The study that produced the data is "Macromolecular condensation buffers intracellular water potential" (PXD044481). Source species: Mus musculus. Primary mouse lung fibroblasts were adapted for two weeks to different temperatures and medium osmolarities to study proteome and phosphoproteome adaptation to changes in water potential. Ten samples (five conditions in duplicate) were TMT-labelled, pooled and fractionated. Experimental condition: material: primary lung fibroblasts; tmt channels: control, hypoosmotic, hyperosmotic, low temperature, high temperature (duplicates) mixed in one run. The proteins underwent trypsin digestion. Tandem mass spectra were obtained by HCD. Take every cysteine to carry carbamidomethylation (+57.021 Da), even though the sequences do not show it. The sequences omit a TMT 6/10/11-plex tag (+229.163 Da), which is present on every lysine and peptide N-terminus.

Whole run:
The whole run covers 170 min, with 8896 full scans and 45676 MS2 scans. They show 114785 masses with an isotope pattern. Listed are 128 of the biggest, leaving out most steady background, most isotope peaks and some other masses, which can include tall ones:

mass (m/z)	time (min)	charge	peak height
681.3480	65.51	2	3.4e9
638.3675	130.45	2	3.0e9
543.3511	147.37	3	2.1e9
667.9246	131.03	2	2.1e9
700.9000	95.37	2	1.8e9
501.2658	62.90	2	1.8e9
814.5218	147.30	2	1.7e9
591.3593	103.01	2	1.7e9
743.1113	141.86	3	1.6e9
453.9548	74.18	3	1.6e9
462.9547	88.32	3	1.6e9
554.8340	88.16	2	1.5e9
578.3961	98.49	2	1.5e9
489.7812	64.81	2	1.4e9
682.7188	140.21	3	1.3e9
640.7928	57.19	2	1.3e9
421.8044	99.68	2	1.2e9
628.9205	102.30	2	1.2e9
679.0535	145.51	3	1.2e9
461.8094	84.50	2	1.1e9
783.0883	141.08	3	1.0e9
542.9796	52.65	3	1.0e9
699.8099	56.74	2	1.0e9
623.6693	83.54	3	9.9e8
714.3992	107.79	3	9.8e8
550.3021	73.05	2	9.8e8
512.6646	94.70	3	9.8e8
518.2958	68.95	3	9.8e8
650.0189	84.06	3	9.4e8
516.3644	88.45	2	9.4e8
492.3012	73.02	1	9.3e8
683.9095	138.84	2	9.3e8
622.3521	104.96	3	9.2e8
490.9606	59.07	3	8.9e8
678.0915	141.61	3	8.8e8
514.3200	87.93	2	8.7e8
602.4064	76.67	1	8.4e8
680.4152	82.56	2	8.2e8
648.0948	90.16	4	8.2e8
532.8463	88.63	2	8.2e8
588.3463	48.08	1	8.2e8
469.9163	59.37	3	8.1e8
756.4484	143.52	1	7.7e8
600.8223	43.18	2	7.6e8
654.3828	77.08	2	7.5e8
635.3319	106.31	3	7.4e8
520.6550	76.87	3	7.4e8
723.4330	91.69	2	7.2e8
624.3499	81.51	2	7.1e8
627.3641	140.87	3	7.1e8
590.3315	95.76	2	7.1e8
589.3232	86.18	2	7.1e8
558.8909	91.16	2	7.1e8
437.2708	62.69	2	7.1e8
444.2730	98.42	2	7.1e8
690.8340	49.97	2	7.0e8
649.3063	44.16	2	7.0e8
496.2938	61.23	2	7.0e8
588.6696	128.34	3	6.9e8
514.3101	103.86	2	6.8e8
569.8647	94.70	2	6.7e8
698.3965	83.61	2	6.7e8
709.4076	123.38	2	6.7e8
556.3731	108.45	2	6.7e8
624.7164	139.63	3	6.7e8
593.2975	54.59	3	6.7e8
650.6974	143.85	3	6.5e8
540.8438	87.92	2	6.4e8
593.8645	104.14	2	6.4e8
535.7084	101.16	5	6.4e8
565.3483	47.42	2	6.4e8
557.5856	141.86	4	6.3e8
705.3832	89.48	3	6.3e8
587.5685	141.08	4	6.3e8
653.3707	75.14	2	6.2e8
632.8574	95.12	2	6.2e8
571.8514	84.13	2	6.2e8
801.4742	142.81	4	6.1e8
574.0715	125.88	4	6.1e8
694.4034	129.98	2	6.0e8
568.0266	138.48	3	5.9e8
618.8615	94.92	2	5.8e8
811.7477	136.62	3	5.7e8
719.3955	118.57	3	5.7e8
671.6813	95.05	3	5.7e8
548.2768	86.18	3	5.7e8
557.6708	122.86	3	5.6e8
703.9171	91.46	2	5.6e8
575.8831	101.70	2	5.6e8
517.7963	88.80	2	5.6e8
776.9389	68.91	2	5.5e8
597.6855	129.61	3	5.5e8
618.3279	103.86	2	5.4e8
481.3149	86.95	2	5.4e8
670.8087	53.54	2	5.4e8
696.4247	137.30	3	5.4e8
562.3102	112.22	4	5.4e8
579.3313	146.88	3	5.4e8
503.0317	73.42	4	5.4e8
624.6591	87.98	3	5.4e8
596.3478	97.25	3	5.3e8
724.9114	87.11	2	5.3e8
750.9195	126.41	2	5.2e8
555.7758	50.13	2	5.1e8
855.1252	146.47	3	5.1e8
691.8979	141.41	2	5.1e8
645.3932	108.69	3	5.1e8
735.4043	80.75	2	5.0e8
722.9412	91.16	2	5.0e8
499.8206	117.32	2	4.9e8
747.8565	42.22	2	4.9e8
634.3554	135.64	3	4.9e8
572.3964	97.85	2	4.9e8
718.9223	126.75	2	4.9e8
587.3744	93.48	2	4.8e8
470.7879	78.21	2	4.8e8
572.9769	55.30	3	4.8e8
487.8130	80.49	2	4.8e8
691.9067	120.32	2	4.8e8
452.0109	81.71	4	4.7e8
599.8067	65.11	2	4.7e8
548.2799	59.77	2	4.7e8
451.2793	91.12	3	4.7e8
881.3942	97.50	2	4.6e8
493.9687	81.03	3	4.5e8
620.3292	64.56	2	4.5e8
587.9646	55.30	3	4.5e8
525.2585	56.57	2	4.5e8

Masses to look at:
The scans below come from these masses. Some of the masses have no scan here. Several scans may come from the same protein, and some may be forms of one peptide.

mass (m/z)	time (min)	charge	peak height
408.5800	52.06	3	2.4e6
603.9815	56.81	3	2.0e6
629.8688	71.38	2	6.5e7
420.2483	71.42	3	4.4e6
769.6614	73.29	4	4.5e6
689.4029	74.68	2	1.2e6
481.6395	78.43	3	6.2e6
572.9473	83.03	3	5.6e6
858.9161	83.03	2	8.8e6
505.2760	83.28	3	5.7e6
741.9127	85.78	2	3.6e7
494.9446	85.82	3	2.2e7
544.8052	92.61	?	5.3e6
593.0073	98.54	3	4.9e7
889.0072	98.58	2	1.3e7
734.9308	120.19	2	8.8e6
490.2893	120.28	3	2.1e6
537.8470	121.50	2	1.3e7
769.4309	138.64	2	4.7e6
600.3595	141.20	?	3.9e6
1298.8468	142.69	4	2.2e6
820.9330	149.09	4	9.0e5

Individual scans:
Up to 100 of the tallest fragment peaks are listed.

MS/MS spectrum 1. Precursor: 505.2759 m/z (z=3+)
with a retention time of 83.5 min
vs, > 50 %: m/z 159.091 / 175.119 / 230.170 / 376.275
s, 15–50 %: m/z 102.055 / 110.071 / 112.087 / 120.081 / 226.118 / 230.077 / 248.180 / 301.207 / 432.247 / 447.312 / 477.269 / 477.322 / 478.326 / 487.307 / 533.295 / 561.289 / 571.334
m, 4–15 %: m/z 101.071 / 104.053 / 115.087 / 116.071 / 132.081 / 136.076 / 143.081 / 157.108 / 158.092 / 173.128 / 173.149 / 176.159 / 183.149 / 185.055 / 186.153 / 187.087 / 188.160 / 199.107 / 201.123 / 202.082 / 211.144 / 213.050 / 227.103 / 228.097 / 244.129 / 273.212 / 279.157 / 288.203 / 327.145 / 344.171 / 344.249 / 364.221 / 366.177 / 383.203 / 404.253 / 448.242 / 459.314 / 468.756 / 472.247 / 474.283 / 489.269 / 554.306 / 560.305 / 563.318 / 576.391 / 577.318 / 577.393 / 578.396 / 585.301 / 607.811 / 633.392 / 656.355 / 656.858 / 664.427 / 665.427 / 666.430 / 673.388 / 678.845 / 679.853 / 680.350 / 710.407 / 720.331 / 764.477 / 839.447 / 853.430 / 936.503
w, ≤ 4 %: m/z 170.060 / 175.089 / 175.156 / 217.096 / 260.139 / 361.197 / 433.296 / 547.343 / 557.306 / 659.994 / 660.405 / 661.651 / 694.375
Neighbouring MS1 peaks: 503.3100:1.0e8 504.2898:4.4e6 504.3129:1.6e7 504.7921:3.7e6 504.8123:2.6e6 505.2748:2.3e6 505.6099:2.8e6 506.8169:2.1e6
Candidates, best first:
#1 AMEPERPLWR [99%]
Interpreted peaks: 102.055 = immonium E | 104.053 = immonium M | 112.087 = immonium R-NH3 | 157.108 = y1-H2O | 158.092 = y1-NH3 | 159.091 = immonium W | 175.119 = y1 | 230.170 = whole tag | 273.212 = a1 | 301.207 = b1 | 344.171 = y2-NH3 | 361.197 = y2 | 364.221 = y5(2+) | 383.203 = int PER | 404.253 = a2 | 432.247 = b2 | 468.756 = y7-NH3(2+) | 472.247 = b6(2+) | 474.283 = y3 | 477.269 = y7(2+) | 533.295 = a3 | 554.306 = y4-NH3 | 561.289 = b3 | 571.334 = y4 | 577.318 = b8(2+) | 710.407 = y5-NH3 | 839.447 = y6-NH3 | 936.503 = y7-NH3

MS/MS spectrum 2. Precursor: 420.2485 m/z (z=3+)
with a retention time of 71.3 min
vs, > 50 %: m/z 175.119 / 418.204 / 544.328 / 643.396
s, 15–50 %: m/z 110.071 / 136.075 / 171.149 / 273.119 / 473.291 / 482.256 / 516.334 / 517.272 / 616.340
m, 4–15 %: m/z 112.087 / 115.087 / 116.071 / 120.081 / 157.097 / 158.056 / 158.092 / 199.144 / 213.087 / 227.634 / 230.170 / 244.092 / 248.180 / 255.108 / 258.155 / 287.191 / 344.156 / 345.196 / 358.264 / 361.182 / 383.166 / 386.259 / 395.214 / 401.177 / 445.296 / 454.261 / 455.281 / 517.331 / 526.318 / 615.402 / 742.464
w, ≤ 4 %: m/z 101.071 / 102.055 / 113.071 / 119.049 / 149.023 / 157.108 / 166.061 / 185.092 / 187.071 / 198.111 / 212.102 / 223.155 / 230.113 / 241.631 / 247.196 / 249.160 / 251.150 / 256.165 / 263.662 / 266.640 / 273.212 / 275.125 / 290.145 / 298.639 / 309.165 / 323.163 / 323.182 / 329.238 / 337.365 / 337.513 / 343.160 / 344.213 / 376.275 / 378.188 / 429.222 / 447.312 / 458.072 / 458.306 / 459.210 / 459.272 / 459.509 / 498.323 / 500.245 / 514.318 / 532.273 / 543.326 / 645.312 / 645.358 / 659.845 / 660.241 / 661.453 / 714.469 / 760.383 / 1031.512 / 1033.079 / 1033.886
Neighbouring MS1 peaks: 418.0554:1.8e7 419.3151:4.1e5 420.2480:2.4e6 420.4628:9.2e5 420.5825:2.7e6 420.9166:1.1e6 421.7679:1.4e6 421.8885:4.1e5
Candidates, best first:
#1 GVSAVVVGADR [99%]
Interpreted peaks: 112.087 = immonium R-NH3 | 157.097 = int VG | 157.108 = y1-H2O | 158.092 = y1-NH3 | 171.149 = int VV-CO | 175.119 = y1 | 187.071 = int AD | 199.144 = int VV | 230.170 = whole tag | 244.092 = int GAD | 256.165 = int VVG | 273.119 = y2-NH3 | 287.191 = b1 | 290.145 = y2 | 343.160 = int VGAD | 344.156 = y3-NH3 | 358.264 = a2 | 361.182 = y3 | 386.259 = b2 | 401.177 = y4-NH3 | 418.204 = y4 | 445.296 = a3 | 455.281 = b3-H2O | 473.291 = b3 | 500.245 = y5-NH3 | 516.334 = a4 | 517.272 = y5 | 526.318 = b4-H2O | 544.328 = b4 | 615.402 = a5 | 616.340 = y6 | 643.396 = b5 | 714.469 = a6 | 742.464 = b6

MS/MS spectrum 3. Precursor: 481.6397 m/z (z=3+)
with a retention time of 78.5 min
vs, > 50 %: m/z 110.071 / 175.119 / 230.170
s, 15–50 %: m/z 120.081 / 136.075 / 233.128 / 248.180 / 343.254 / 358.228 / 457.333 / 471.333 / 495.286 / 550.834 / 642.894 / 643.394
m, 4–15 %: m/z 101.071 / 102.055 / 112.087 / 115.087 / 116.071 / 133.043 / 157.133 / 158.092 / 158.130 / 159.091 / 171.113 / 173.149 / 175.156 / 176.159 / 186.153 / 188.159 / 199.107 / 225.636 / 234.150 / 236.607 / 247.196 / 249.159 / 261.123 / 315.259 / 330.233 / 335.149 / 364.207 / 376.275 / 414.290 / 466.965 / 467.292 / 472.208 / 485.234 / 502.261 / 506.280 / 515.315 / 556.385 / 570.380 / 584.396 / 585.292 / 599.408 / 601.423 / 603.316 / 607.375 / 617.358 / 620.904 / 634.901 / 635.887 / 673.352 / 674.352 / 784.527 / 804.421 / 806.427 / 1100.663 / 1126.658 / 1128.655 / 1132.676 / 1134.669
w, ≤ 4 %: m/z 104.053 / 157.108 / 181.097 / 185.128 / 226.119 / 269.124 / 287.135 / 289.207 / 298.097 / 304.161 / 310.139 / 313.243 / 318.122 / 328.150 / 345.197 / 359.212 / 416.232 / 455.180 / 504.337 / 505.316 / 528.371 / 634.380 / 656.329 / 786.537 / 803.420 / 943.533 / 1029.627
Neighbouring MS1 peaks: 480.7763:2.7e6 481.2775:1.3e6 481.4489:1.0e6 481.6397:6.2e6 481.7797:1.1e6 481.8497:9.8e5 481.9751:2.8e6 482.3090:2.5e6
Candidates, best first:
#1 LAGLKPTER [99%]
Interpreted peaks: 102.055 = immonium E | 112.087 = immonium R-NH3 | 157.108 = y1-H2O | 158.092 = y1-NH3 | 175.119 = y1 | 230.170 = whole tag | 287.135 = y2-NH3 | 304.161 = y2 | 310.139 = int PTE-H2O | 315.259 = a1 | 328.150 = int PTE | 343.254 = b1 | 414.290 = b2 | 471.333 = b5(2+) | 485.234 = y4-NH3 | 502.261 = y4 | 515.315 = y7(2+) | 528.371 = int GLK | 550.834 = y8(2+) | 570.380 = b7(2+) | 584.396 = b4 | 599.408 = int AGLK | 634.901 = b8(2+) | 1029.627 = y7 | 1100.663 = y8

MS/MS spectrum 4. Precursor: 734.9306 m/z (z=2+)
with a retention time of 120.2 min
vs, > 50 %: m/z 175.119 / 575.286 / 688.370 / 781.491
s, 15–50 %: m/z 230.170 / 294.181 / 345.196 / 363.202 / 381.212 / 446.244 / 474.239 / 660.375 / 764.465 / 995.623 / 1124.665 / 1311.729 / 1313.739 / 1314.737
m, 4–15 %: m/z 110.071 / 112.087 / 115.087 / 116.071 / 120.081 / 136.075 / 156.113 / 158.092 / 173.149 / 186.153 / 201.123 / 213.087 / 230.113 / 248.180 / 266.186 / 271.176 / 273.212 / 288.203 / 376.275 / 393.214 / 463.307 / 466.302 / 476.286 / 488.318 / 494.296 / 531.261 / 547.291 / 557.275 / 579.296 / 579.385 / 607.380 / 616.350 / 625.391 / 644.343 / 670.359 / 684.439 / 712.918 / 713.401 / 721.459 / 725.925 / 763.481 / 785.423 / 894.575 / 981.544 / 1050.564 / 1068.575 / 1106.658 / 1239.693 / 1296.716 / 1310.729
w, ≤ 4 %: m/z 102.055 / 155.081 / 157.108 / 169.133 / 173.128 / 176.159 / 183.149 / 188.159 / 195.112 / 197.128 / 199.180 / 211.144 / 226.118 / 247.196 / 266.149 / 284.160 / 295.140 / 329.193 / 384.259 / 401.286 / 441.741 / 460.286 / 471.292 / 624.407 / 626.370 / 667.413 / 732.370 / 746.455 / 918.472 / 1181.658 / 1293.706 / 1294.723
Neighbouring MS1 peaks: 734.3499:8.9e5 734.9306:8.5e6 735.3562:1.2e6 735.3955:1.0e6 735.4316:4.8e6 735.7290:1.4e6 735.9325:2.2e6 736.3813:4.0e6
Candidates, best first:
#1 DETIPPVSLLR [99%]
Interpreted peaks: 102.055 = immonium E | 112.087 = immonium R-NH3 | 157.108 = y1-H2O | 158.092 = y1-NH3 | 169.133 = int PV-CO | 173.128 = int SL-CO | 175.119 = y1 | 183.149 = int IP-CO | 195.112 = int PP | 197.128 = int PV | 201.123 = int SL | 211.144 = int IP | 230.170 = whole tag | 266.149 = int PVS-H2O | 271.176 = y2-NH3 | 284.160 = int PVS | 288.203 = y2 | 294.181 = int PPV | 345.196 = b1 | 381.212 = int PPVS | 384.259 = y3-NH3 | 401.286 = y3 | 446.244 = a2 | 471.292 = y4-NH3 | 474.239 = b2 | 488.318 = y4 | 494.296 = int PPVSL | 547.291 = a3 | 557.275 = b3-H2O | 575.286 = b3 | 607.380 = int PPVSLL | 660.375 = a4 | 667.413 = y6-NH3 | 670.359 = b4-H2O | 684.439 = y6 | 688.370 = b4 | 725.925 = parent-H2O(2+) | 763.481 = y7-H2O | 764.465 = y7-NH3 | 781.491 = y7 | 785.423 = b5 | 894.575 = y8 | 981.544 = b7 | 995.623 = y9 | 1050.564 = b8-H2O | 1068.575 = b8 | 1106.658 = y10-H2O | 1124.665 = y10 | 1181.658 = b9

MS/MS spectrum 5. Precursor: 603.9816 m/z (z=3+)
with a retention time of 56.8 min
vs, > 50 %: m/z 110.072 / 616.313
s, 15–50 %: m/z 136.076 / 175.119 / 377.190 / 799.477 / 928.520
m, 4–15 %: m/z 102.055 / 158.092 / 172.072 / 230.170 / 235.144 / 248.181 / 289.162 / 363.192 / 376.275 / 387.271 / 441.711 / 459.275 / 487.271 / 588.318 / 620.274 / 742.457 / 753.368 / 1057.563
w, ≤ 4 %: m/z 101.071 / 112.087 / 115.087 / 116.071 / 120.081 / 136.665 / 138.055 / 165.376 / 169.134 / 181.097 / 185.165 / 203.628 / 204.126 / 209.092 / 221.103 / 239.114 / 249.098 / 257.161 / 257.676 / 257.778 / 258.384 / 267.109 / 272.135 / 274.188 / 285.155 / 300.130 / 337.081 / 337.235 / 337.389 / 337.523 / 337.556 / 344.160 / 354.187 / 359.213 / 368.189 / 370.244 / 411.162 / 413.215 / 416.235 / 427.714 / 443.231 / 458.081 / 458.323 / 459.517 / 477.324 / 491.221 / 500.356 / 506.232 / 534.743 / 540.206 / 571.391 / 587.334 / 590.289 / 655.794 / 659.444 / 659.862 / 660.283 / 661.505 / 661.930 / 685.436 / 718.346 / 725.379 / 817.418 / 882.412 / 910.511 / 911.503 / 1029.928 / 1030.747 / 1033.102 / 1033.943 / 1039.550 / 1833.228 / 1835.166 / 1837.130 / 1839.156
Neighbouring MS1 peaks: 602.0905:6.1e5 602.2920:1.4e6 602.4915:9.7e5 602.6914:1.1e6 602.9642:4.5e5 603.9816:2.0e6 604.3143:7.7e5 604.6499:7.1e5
Candidates, best first:
#1 EGAEHEEGGNAILVR [99%]
Interpreted peaks: 102.055 = immonium E | 110.072 = immonium H | 112.087 = immonium R-NH3 | 158.092 = y1-NH3 | 172.072 = int GN | 175.119 = y1 | 230.170 = whole tag | 239.114 = int EH-CO | 249.098 = int EH-H2O | 257.161 = y2-NH3 | 267.109 = int EH | 274.188 = y2 | 300.130 = int GGNA | 359.213 = b1 | 368.189 = b5-H2O(2+) | 370.244 = y3-NH3 | 377.190 = b5(2+) | 387.271 = y3 | 416.235 = b2 | 441.711 = b6(2+) | 459.275 = a3 | 487.271 = b3 | 500.356 = y4 | 506.232 = b7(2+) | 534.743 = b8(2+) | 571.391 = y5 | 588.318 = a4 | 616.313 = b4 | 620.274 = b10(2+) | 655.794 = b11(2+) | 685.436 = y6 | 725.379 = a5 | 742.457 = y7 | 753.368 = b5 | 799.477 = y8 | 882.412 = b6 | 910.511 = y9-H2O | 911.503 = y9-NH3 | 928.520 = y9 | 1039.550 = y10-H2O | 1057.563 = y10

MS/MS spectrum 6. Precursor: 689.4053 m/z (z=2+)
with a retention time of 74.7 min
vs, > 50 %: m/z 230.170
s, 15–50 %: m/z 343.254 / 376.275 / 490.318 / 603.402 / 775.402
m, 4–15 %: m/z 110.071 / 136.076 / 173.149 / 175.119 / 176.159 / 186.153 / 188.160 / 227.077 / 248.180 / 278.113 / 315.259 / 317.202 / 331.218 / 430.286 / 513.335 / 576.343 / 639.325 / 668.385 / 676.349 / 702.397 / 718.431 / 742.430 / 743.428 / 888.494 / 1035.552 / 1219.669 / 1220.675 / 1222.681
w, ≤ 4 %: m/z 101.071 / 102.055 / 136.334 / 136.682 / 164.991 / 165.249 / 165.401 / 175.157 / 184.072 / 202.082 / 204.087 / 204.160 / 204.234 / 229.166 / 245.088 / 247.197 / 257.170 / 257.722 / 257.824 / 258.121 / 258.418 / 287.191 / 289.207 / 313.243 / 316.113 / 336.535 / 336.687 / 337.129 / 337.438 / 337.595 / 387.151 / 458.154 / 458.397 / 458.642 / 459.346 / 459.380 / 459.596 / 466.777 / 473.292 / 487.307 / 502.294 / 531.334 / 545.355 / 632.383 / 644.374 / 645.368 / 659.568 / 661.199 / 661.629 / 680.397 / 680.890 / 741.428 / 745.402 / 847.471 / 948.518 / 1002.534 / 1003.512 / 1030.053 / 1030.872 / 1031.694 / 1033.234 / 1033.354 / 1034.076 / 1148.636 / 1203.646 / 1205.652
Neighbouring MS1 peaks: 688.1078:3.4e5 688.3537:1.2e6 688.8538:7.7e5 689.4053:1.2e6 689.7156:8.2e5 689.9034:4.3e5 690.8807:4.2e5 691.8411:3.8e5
Candidates, best first:
#1 ISTEDINK [99%]
Interpreted peaks: 102.055 = immonium E | 230.170 = whole tag | 315.259 = a1 | 343.254 = b1 | 376.275 = y1 | 430.286 = b2 | 473.292 = y2-NH3 | 490.318 = y2 | 531.334 = b3 | 603.402 = y3 | 680.397 = parent-H2O(2+) | 680.890 = parent-NH3(2+) | 718.431 = y4 | 775.402 = b5 | 847.471 = y5 | 888.494 = b6 | 948.518 = y6 | 1002.534 = b7 | 1035.552 = y7

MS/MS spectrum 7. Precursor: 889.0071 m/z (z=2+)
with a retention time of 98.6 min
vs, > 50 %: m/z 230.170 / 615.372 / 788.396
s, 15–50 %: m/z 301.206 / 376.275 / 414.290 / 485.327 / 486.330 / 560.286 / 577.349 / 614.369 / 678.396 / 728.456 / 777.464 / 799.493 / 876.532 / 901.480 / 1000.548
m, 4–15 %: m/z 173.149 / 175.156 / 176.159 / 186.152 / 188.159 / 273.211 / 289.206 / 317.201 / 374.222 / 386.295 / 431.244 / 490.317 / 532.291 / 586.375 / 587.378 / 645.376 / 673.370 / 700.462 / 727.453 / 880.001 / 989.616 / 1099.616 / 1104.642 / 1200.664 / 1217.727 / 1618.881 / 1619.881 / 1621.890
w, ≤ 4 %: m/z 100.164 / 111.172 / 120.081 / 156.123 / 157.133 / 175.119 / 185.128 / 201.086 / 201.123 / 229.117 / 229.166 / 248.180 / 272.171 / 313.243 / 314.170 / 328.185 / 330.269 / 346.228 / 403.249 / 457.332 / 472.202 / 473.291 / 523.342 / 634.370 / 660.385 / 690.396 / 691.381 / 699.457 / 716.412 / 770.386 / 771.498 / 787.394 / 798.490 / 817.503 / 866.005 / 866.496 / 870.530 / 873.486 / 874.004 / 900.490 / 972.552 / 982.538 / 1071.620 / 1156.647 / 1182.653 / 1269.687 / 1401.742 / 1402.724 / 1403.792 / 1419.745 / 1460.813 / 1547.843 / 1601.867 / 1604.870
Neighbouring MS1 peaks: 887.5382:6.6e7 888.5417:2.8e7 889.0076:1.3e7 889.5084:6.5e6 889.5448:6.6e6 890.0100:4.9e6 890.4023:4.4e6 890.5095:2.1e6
Candidates, best first:
#1 SGGELDIVVTSNK [99%]
Interpreted peaks: 201.123 = int VT | 229.117 = int LD | 230.170 = whole tag | 289.206 = a1 | 317.201 = b1 | 328.185 = int DIV | 346.228 = a2 | 374.222 = b2 | 376.275 = y1 | 403.249 = a3 | 431.244 = b3 | 473.291 = y2-NH3 | 490.317 = y2 | 532.291 = a4 | 560.286 = b4 | 577.349 = y3 | 645.376 = a5 | 660.385 = y4-H2O | 673.370 = b5 | 678.396 = y4 | 770.386 = b6-H2O | 777.464 = y5 | 788.396 = b6 | 873.486 = a7 | 876.532 = y6 | 880.001 = parent-H2O(2+) | 901.480 = b7 | 972.552 = a8 | 982.538 = b8-H2O | 989.616 = y7 | 1000.548 = b8 | 1071.620 = a9 | 1099.616 = b9 | 1104.642 = y8 | 1182.653 = b10-H2O | 1200.664 = b10 | 1217.727 = y9 | 1269.687 = b11-H2O | 1401.742 = b12 | 1403.792 = y11 | 1460.813 = y12

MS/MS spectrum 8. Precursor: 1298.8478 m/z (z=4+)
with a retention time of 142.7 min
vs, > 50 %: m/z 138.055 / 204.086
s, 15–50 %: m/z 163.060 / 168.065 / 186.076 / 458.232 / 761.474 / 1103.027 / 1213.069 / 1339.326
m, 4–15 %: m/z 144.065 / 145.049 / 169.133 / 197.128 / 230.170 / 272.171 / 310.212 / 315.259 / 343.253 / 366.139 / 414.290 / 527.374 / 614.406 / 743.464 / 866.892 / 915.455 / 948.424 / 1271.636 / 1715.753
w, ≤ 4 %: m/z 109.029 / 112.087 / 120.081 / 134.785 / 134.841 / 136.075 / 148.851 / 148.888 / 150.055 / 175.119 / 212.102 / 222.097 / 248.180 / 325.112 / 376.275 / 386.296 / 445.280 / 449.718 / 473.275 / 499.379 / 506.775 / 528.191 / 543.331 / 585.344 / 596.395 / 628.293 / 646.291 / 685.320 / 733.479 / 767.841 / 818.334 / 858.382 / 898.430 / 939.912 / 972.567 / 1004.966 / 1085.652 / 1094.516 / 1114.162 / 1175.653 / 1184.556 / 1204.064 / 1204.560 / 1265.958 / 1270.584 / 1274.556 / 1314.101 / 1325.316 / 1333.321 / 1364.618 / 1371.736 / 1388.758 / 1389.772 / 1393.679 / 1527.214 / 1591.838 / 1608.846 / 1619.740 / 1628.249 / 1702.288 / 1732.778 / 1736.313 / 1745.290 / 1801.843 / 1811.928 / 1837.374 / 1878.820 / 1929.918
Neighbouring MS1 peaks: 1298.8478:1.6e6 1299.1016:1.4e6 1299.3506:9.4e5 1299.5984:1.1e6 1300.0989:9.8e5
Candidates, best first:
#1 LAISFPN(+1378.48)LTSDGYPVLYPTGWSSSDNVNCRPR isolated at M+1 [90%]
Interpreted peaks: 112.087 = immonium R-NH3 | 120.081 = immonium F | 136.075 = immonium Y | 138.055 = HexNAc fragment | 144.065 = HexNAc fragment | 168.065 = HexNAc-2H2O | 169.133 = int PV-CO | 175.119 = y1 | 186.076 = HexNAc-H2O | 197.128 = int PV | 204.086 = HexNAc | 212.102 = int PN | 230.170 = whole tag | 272.171 = y2 | 310.212 = int PVL | 315.259 = a1 | 343.253 = b1 | 366.139 = HexHexNAc | 386.296 = a2 | 414.290 = b2 | 449.718 = y7-NH3(2+) | 458.232 = y7(2+) | 473.275 = int YPVL | 499.379 = a3 | 527.374 = b3 | 528.191 = Hex2HexNAc | 596.395 = b4-H2O | 614.406 = b4 | 628.293 = int PNLTSD | 646.291 = y11(2+) | 685.320 = y5-NH3 | 733.479 = a5 | 743.464 = b5-H2O | 761.474 = b5 | 767.841 = y13(2+) | 858.382 = y15-NH3(2+) | 866.892 = y15(2+) | 898.430 = y7-NH3 | 915.455 = y7 | 939.912 = y16-NH3(2+) | 948.424 = y16(2+) | 972.567 = b7 | 1004.966 = y17(2+) | 1085.652 = b8 | 1094.516 = y19-NH3(2+) | 1103.027 = y19(2+) | 1184.556 = y20(2+) | 1204.064 = y21-H2O(2+) | 1204.560 = y21-H2O(2+) iso1 | 1213.069 = y21(2+) | 1270.584 = y22(2+) | 1271.636 = Y0(3+) | 1274.556 = y11-NH3 | 1314.101 = y23(2+) | 1339.326 = Y1(3+) | 1364.618 = y24(2+) | 1371.736 = b11-NH3 | 1388.758 = b11 | 1389.772 = b11 iso1 | 1608.846 = b13 | 1715.753 = y15-NH3 | 1732.778 = y15 | 1878.820 = y16-NH3

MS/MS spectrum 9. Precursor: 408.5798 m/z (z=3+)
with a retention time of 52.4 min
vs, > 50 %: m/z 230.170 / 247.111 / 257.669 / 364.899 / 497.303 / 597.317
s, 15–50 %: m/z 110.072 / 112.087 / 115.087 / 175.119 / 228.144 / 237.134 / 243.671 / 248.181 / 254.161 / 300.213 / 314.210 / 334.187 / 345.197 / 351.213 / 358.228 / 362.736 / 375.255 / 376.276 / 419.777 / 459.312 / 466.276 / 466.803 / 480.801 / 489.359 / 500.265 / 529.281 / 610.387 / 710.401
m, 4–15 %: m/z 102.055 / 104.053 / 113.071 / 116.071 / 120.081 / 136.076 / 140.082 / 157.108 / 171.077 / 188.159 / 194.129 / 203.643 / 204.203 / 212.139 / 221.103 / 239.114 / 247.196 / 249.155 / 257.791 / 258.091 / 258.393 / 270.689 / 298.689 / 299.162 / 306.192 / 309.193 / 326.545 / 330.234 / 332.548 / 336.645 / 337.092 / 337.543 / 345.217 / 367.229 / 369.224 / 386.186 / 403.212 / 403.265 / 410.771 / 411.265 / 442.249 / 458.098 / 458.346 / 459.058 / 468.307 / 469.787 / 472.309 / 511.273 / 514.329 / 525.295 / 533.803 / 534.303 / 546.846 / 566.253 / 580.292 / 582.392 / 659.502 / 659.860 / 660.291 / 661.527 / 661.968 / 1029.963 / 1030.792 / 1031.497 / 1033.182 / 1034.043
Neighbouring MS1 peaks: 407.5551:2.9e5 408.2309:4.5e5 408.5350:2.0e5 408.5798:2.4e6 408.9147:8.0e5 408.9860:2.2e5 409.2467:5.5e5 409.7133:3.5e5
Candidates, best first:
#1 QRLPPRPM [99%]
Interpreted peaks: 104.053 = immonium M | 112.087 = immonium R-NH3 | 230.170 = whole tag | 247.111 = y2 | 249.155 = b2-NH3(2+) | 257.669 = b2(2+) | 299.162 = y5(2+) | 314.210 = b3(2+) | 330.234 = a1 | 351.213 = int PPR | 358.228 = b1 | 362.736 = b4(2+) | 386.186 = y3-NH3 | 403.212 = y3 | 411.265 = b5(2+) | 480.801 = b6-NH3(2+) | 497.303 = b2-NH3 | 500.265 = y4 | 514.329 = b2 | 580.292 = y5-NH3 | 597.317 = y5 | 610.387 = b3-NH3 | 710.401 = y6

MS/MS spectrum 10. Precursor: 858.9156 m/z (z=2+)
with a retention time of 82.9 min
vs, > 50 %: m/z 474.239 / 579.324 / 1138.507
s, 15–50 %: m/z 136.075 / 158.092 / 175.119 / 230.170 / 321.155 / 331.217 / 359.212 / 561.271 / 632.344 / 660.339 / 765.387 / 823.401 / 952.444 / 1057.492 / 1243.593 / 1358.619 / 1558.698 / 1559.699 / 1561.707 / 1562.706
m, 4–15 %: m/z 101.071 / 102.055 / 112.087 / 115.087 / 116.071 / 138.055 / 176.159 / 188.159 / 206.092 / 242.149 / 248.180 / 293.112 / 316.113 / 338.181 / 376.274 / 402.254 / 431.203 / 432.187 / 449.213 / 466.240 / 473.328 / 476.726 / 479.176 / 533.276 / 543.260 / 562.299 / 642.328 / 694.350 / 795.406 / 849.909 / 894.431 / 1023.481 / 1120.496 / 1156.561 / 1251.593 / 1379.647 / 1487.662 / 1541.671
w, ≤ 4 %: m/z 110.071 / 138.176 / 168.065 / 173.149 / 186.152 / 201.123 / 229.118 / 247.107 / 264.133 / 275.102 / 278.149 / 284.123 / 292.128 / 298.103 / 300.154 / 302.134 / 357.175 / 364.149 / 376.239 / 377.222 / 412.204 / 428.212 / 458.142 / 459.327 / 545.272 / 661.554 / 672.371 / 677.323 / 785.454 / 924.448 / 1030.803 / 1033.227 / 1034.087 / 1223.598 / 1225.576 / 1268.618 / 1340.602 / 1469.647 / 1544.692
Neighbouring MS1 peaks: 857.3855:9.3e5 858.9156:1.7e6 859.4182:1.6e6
Candidates, best first:
#1 EDSVYEADLQYR [99%]
Interpreted peaks: 101.071 = immonium Q | 102.055 = immonium E | 112.087 = immonium R-NH3 | 136.075 = immonium Y | 158.092 = y1-NH3 | 175.119 = y1 | 201.123 = int DL-CO | 229.118 = int DL | 230.170 = whole tag | 242.149 = int LQ | 264.133 = int QY-CO | 275.102 = int YE-H2O | 284.123 = int DSV-H2O | 292.128 = int QY | 293.112 = int YE | 298.103 = int EAD-H2O | 300.154 = int ADL | 302.134 = int DSV | 316.113 = int EAD | 321.155 = y2-NH3 | 331.217 = a1 | 338.181 = y2 | 357.175 = int DLQ | 359.212 = b1 | 364.149 = int YEA | 428.212 = int ADLQ | 449.213 = y3-NH3 | 466.240 = y3 | 474.239 = b2 | 479.176 = int YEAD | 533.276 = a3 | 543.260 = b3-H2O | 561.271 = b3 | 562.299 = y4-NH3 | 579.324 = y4 | 632.344 = a4 | 642.328 = b4-H2O | 660.339 = b4 | 677.323 = y5-NH3 | 694.350 = y5 | 765.387 = y6 | 795.406 = a5 | 823.401 = b5 | 849.909 = parent-H2O(2+) | 894.431 = y7 | 924.448 = a6 | 952.444 = b6 | 1023.481 = b7 | 1057.492 = y8 | 1120.496 = b8-H2O | 1138.507 = b8 | 1156.561 = y9 | 1223.598 = a9 | 1225.576 = y10-H2O | 1243.593 = y10 | 1251.593 = b9 | 1340.602 = y11-H2O | 1358.619 = y11 | 1379.647 = b10

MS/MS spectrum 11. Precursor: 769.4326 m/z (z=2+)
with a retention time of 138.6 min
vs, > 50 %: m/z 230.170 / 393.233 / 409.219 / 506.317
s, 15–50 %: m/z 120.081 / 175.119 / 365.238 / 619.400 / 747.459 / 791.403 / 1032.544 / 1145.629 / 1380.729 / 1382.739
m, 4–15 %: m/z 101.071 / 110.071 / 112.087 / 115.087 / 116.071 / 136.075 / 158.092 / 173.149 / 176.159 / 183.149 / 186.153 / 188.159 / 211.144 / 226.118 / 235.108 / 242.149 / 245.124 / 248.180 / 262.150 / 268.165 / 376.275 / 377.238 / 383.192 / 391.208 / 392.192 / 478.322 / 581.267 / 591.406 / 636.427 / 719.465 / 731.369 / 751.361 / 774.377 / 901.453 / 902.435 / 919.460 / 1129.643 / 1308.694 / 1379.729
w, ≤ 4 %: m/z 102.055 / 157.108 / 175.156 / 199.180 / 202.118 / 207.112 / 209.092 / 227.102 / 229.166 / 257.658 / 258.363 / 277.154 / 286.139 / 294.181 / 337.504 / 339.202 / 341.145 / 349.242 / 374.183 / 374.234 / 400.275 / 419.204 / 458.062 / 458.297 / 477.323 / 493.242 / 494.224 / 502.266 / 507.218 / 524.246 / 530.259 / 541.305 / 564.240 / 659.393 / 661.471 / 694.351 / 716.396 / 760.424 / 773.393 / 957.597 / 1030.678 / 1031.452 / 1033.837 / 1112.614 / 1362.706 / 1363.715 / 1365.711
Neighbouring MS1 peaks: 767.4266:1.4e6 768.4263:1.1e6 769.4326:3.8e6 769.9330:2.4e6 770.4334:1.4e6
Candidates, best first:
#1 YLLQPLGDFSR [99%]
Interpreted peaks: 101.071 = immonium Q | 112.087 = immonium R-NH3 | 120.081 = immonium F | 136.075 = immonium Y | 157.108 = y1-H2O | 158.092 = y1-NH3 | 175.119 = y1 | 183.149 = int PL-CO | 207.112 = int FS-CO | 211.144 = int PL | 226.118 = int QP | 230.170 = whole tag | 235.108 = int FS | 242.149 = int LQ | 245.124 = y2-NH3 | 262.150 = y2 | 268.165 = int PLG | 286.139 = int LGD | 339.202 = int LQP | 365.238 = a1 | 383.192 = int PLGD | 391.208 = y3-H2O | 392.192 = y3-NH3 | 393.233 = b1 | 409.219 = y3 | 478.322 = a2 | 506.317 = b2 | 507.218 = y4-NH3 | 524.246 = y4 | 530.259 = int PLGDF | 564.240 = y5-NH3 | 581.267 = y5 | 591.406 = a3 | 619.400 = b3 | 694.351 = y6 | 719.465 = a4 | 747.459 = b4 | 760.424 = parent-H2O(2+) | 773.393 = y7-H2O | 774.377 = y7-NH3 | 791.403 = y7 | 901.453 = y8-H2O | 902.435 = y8-NH3 | 919.460 = y8 | 957.597 = b6 | 1032.544 = y9 | 1112.614 = b8-NH3 | 1129.643 = b8 | 1145.629 = y10

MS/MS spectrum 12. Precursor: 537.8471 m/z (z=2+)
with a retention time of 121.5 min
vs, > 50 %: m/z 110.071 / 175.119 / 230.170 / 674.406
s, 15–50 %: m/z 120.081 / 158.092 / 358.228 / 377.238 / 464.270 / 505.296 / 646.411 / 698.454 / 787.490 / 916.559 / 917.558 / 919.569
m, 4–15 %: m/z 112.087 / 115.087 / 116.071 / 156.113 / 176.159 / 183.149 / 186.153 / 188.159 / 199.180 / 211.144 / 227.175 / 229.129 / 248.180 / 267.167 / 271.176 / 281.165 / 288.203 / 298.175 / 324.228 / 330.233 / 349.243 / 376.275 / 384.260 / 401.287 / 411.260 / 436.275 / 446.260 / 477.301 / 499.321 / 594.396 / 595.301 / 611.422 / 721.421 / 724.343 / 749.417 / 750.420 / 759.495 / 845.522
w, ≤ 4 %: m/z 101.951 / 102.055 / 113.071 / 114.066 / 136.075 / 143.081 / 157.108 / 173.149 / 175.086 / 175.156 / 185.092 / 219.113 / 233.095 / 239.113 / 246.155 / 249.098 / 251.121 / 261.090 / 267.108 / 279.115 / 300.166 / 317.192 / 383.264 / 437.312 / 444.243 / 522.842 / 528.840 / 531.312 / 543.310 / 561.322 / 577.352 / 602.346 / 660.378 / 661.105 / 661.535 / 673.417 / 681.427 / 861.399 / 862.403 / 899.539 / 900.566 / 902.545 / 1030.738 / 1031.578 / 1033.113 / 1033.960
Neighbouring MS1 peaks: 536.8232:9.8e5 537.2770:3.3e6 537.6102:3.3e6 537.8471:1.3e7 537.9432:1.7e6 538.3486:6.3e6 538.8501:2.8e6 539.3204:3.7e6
Candidates, best first:
#1 FSPILIR [99%]
Interpreted peaks: 112.087 = immonium R-NH3 | 120.081 = immonium F | 157.108 = y1-H2O | 158.092 = y1-NH3 | 175.119 = y1 | 230.170 = whole tag | 271.176 = y2-NH3 | 288.203 = y2 | 298.175 = int SPI | 324.228 = int PIL | 349.243 = a1 | 377.238 = b1 | 384.260 = y3-NH3 | 401.287 = y3 | 411.260 = int SPIL | 436.275 = a2 | 437.312 = int PILI | 446.260 = b2-H2O | 464.270 = b2 | 528.840 = parent-H2O(2+) | 543.310 = b3-H2O | 561.322 = b3 | 594.396 = y5-NH3 | 611.422 = y5 | 646.411 = a4 | 674.406 = b4 | 681.427 = y6-NH3 | 698.454 = y6 | 759.495 = a5 | 787.490 = b5 | 900.566 = b6

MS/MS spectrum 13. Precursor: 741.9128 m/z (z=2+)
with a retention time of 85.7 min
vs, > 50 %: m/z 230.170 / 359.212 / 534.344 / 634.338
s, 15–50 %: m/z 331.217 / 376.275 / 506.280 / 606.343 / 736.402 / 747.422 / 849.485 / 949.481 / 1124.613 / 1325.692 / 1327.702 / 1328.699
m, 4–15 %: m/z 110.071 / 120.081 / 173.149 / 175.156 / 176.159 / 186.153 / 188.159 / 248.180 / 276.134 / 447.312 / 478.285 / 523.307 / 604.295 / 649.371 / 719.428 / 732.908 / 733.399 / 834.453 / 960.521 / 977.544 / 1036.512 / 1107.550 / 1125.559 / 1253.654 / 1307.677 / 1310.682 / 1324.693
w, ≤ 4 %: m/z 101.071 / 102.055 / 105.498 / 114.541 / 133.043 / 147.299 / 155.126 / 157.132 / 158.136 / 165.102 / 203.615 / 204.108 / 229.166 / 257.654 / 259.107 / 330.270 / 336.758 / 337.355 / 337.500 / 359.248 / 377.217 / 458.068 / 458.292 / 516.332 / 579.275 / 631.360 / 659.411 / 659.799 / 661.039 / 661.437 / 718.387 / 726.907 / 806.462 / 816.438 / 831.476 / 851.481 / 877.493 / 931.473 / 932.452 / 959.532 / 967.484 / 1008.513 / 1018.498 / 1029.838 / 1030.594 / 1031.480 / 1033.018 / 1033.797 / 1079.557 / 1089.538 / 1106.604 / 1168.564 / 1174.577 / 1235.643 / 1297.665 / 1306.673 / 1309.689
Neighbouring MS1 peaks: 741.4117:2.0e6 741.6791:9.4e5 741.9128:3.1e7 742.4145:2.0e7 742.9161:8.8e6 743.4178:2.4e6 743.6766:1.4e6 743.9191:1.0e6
Candidates, best first:
#1 EFQLSDSAK [99%]
Interpreted peaks: 101.071 = immonium Q | 102.055 = immonium E | 120.081 = immonium F | 230.170 = whole tag | 276.134 = int FQ | 331.217 = a1 | 359.212 = b1 | 359.248 = y1-NH3 | 376.275 = y1 | 447.312 = y2 | 478.285 = a2 | 506.280 = b2 | 516.332 = y3-H2O | 534.344 = y3 | 606.343 = a3 | 631.360 = y4-H2O | 634.338 = b3 | 649.371 = y4 | 718.387 = y5-H2O | 719.428 = a4 | 732.908 = parent-H2O(2+) | 733.399 = parent-NH3(2+) | 736.402 = y5 | 747.422 = b4 | 806.462 = a5 | 816.438 = b5-H2O | 831.476 = y6-H2O | 834.453 = b5 | 849.485 = y6 | 931.473 = b6-H2O | 932.452 = b6-NH3 | 949.481 = b6 | 959.532 = y7-H2O | 960.521 = y7-NH3 | 977.544 = y7 | 1008.513 = a7 | 1018.498 = b7-H2O | 1036.512 = b7 | 1079.557 = a8 | 1089.538 = b8-H2O | 1106.604 = y8-H2O | 1107.550 = b8 | 1124.613 = y8

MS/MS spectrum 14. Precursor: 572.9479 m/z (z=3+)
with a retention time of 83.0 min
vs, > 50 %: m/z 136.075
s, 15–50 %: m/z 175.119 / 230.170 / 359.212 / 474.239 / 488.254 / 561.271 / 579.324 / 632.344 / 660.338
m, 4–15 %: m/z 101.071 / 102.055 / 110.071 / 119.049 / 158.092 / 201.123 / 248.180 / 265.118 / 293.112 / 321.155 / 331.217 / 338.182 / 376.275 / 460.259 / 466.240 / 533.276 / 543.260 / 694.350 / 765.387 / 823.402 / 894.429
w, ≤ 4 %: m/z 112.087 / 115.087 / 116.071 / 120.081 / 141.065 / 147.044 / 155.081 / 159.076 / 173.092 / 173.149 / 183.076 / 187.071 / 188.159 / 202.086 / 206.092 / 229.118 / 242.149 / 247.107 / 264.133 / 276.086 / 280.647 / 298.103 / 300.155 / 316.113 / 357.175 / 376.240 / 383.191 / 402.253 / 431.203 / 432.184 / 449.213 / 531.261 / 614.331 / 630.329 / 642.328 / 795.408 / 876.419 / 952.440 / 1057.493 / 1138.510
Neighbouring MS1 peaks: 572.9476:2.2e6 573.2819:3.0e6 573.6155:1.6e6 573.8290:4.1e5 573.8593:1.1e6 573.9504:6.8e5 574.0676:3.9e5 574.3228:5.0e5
The same neutral mass as scan 10, in a different charge state and at about the same time. Shared peaks include scan 10's y1, y2, y3, y4, y5, y6, y7 and y8.
Candidates, best first:
#1 EDSVYEADLQYR [99%]
Interpreted peaks: 101.071 = immonium Q | 102.055 = immonium E | 112.087 = immonium R-NH3 | 136.075 = immonium Y | 158.092 = y1-NH3 | 159.076 = int AD-CO | 175.119 = y1 | 187.071 = int AD | 201.123 = int DL-CO | 229.118 = int DL | 230.170 = whole tag | 242.149 = int LQ | 265.118 = int YE-CO | 293.112 = int YE | 298.103 = int EAD-H2O | 300.155 = int ADL | 316.113 = int EAD | 321.155 = y2-NH3 | 331.217 = a1 | 338.182 = y2 | 357.175 = int DLQ | 359.212 = b1 | 449.213 = y3-NH3 | 466.240 = y3 | 474.239 = b2 | 533.276 = a3 | 543.260 = b3-H2O | 561.271 = b3 | 579.324 = y4 | 632.344 = a4 | 642.328 = b4-H2O | 660.338 = b4 | 694.350 = y5 | 765.387 = y6 | 795.408 = a5 | 823.402 = b5 | 876.419 = y7-H2O | 894.429 = y7 | 952.440 = b6 | 1057.493 = y8 | 1138.510 = b8

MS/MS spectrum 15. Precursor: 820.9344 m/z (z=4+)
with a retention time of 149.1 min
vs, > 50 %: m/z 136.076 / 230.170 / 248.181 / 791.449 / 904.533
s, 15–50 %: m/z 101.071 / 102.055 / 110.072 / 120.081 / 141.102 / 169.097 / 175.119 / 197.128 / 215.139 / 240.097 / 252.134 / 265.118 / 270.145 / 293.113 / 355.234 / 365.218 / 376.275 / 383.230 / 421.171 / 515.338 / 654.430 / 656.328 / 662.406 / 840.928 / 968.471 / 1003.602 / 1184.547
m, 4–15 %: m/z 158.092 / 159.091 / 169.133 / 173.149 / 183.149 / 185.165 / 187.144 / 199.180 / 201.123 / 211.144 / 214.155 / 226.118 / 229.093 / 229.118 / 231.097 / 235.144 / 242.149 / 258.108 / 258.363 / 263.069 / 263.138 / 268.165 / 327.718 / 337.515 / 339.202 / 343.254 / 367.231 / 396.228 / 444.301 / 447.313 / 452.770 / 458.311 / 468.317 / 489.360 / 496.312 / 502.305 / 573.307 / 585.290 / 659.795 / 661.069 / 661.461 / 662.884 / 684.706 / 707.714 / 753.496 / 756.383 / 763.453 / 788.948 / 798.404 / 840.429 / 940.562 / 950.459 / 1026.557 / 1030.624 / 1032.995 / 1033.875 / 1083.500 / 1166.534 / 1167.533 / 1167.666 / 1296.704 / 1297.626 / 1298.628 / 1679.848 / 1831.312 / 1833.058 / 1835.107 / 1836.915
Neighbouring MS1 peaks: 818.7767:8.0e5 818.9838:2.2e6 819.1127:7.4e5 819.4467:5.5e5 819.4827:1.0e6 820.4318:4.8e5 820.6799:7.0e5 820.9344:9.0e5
Candidates, best first:
#1 LTAFELVYEQIPATLITDSM(+15.99)AAAAMAHR isolated at M+1 [80%]
#2 LTAFELVYEQIP(+15.99)ATLITDSMAAAAMAHR isolated at M+1 [5%]
Same sequence; the site is what is uncertain.
Interpreted peaks (best match): 101.071 = immonium Q | 102.055 = immonium E | 110.072 = immonium H | 120.081 = immonium F | 136.076 = immonium Y | 158.092 = y1-NH3 | 175.119 = y1 | 230.170 = whole tag | 252.134 = int PAT-H2O | 270.145 = int PAT | 339.202 = int QIP | 343.254 = b1 | 383.230 = int IPAT | 421.171 = int YEQ | 444.301 = b2 | 496.312 = int PATLI | 515.338 = b3 | 585.290 = y5 | 656.328 = y6 | 662.406 = b4 | 763.453 = a5 | 791.449 = b5 | 798.404 = y8 | 904.533 = b6 | 968.471 = y10-CH4SO | 1003.602 = b7 | 1083.500 = y11-CH4SO | 1184.547 = y12-CH4SO | 1297.626 = y13-CH4SO | 1298.628 = y13-CH4SO iso1 | 1679.848 = y17-CH4SO

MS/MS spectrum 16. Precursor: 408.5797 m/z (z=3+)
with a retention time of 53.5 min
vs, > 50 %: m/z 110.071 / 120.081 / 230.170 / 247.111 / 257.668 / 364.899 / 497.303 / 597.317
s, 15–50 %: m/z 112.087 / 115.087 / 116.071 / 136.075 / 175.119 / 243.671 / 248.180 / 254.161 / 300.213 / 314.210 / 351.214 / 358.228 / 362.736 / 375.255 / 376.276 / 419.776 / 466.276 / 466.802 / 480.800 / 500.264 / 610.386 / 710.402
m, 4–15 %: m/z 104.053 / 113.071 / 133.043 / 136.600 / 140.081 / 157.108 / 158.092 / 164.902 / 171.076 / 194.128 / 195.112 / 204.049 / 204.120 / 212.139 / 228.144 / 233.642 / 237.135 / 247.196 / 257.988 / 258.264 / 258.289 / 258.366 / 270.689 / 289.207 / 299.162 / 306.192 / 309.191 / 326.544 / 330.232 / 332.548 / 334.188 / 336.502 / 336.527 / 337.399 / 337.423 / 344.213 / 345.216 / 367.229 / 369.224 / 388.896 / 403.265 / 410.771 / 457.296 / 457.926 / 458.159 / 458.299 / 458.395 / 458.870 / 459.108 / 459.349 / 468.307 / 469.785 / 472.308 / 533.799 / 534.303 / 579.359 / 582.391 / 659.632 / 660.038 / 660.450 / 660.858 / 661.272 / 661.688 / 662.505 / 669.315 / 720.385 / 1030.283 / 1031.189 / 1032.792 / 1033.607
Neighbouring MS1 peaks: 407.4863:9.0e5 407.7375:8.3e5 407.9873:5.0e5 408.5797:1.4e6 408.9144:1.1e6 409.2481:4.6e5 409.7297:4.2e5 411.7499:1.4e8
Same precursor as scan 9. Recurring here: that scan's b2(2+), b3(2+), b4(2+), y2, y4, y5, y5(2+) and y6.
Candidates, best first:
#1 QRLPPRPM [98%]
Interpreted peaks: 104.053 = immonium M | 112.087 = immonium R-NH3 | 230.170 = whole tag | 247.111 = y2 | 257.668 = b2(2+) | 299.162 = y5(2+) | 314.210 = b3(2+) | 330.232 = a1 | 351.214 = int PPR | 358.228 = b1 | 362.736 = b4(2+) | 480.800 = b6-NH3(2+) | 497.303 = b2-NH3 | 500.264 = y4 | 597.317 = y5 | 610.386 = b3-NH3 | 710.402 = y6

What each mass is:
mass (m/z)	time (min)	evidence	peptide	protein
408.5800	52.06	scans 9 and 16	QRLPPRPM	Prrc1
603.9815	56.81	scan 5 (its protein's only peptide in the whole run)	EGAEHEEGGNAILVR	Pam (rests on one peptide)
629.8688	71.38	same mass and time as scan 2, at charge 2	GVSAVVVGADR	Mri1
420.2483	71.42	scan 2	GVSAVVVGADR	Mri1
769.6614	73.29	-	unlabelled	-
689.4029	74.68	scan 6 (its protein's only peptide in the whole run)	ISTEDINK	Cdk16 (rests on one peptide)
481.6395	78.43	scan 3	LAGLKPTER	Vps18
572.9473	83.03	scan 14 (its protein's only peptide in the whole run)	EDSVYEADLQYR	Itga1 (rests on one peptide)
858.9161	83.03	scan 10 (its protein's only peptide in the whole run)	EDSVYEADLQYR	Itga1 (rests on one peptide)
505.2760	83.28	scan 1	AMEPERPLWR	Acot2
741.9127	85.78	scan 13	EFQLSDSAK	Gna11
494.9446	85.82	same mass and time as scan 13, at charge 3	EFQLSDSAK	Gna11
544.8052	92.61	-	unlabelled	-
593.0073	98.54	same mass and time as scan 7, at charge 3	SGGELDIVVTSNK	Prrc1
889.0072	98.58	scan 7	SGGELDIVVTSNK	Prrc1
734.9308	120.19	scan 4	DETIPPVSLLR	Acot2
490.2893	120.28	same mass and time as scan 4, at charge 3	DETIPPVSLLR	Acot2
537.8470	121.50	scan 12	FSPILIR	Vps18
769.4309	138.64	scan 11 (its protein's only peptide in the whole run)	YLLQPLGDFSR	Mon2 (rests on one peptide)
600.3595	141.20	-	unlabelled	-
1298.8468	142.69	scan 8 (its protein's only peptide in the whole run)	LAISFPN(+1378.48)LTSDGYPVLYPTGWSSSDNVNCRPR isolated at M+1	Itga1 (rests on one peptide)
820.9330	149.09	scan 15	LTAFELVYEQIPATLITDSM(+15.99)AAAAMAHR isolated at M+1 (site uncertain)	Mri1

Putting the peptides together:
- Scans 1 and 4: 2 peptides of Acyl-coenzyme A thioesterase 2, mitochondrial (Acot2, Q9QYR9). These scans cover residues 124-133 and 310-320 of its 453 residues.
- Scans 2 and 15: 2 peptides of Methylthioribose-1-phosphate isomerase (Mri1, Q9CQT1). These scans cover residues 211-249 of its 369 residues.
- Scans 3 and 12: 2 peptides of Vacuolar protein sorting-associated protein 18 homolog (Vps18, Q8R307). These scans cover residues 477-485 and 598-604 of its 973 residues.
- Scans 7, 9 and 16: 2 peptides of Protein PRRC1 (Prrc1, Q3UPH1). These scans cover residues 252-264 and 436-443 of its 443 residues.
- Scans 8, 10 and 14: 2 peptides of Integrin alpha-1 (Itga1, Q3V3R4). These scans cover residues 711-722 and 1001-1032 of its 1179 residues.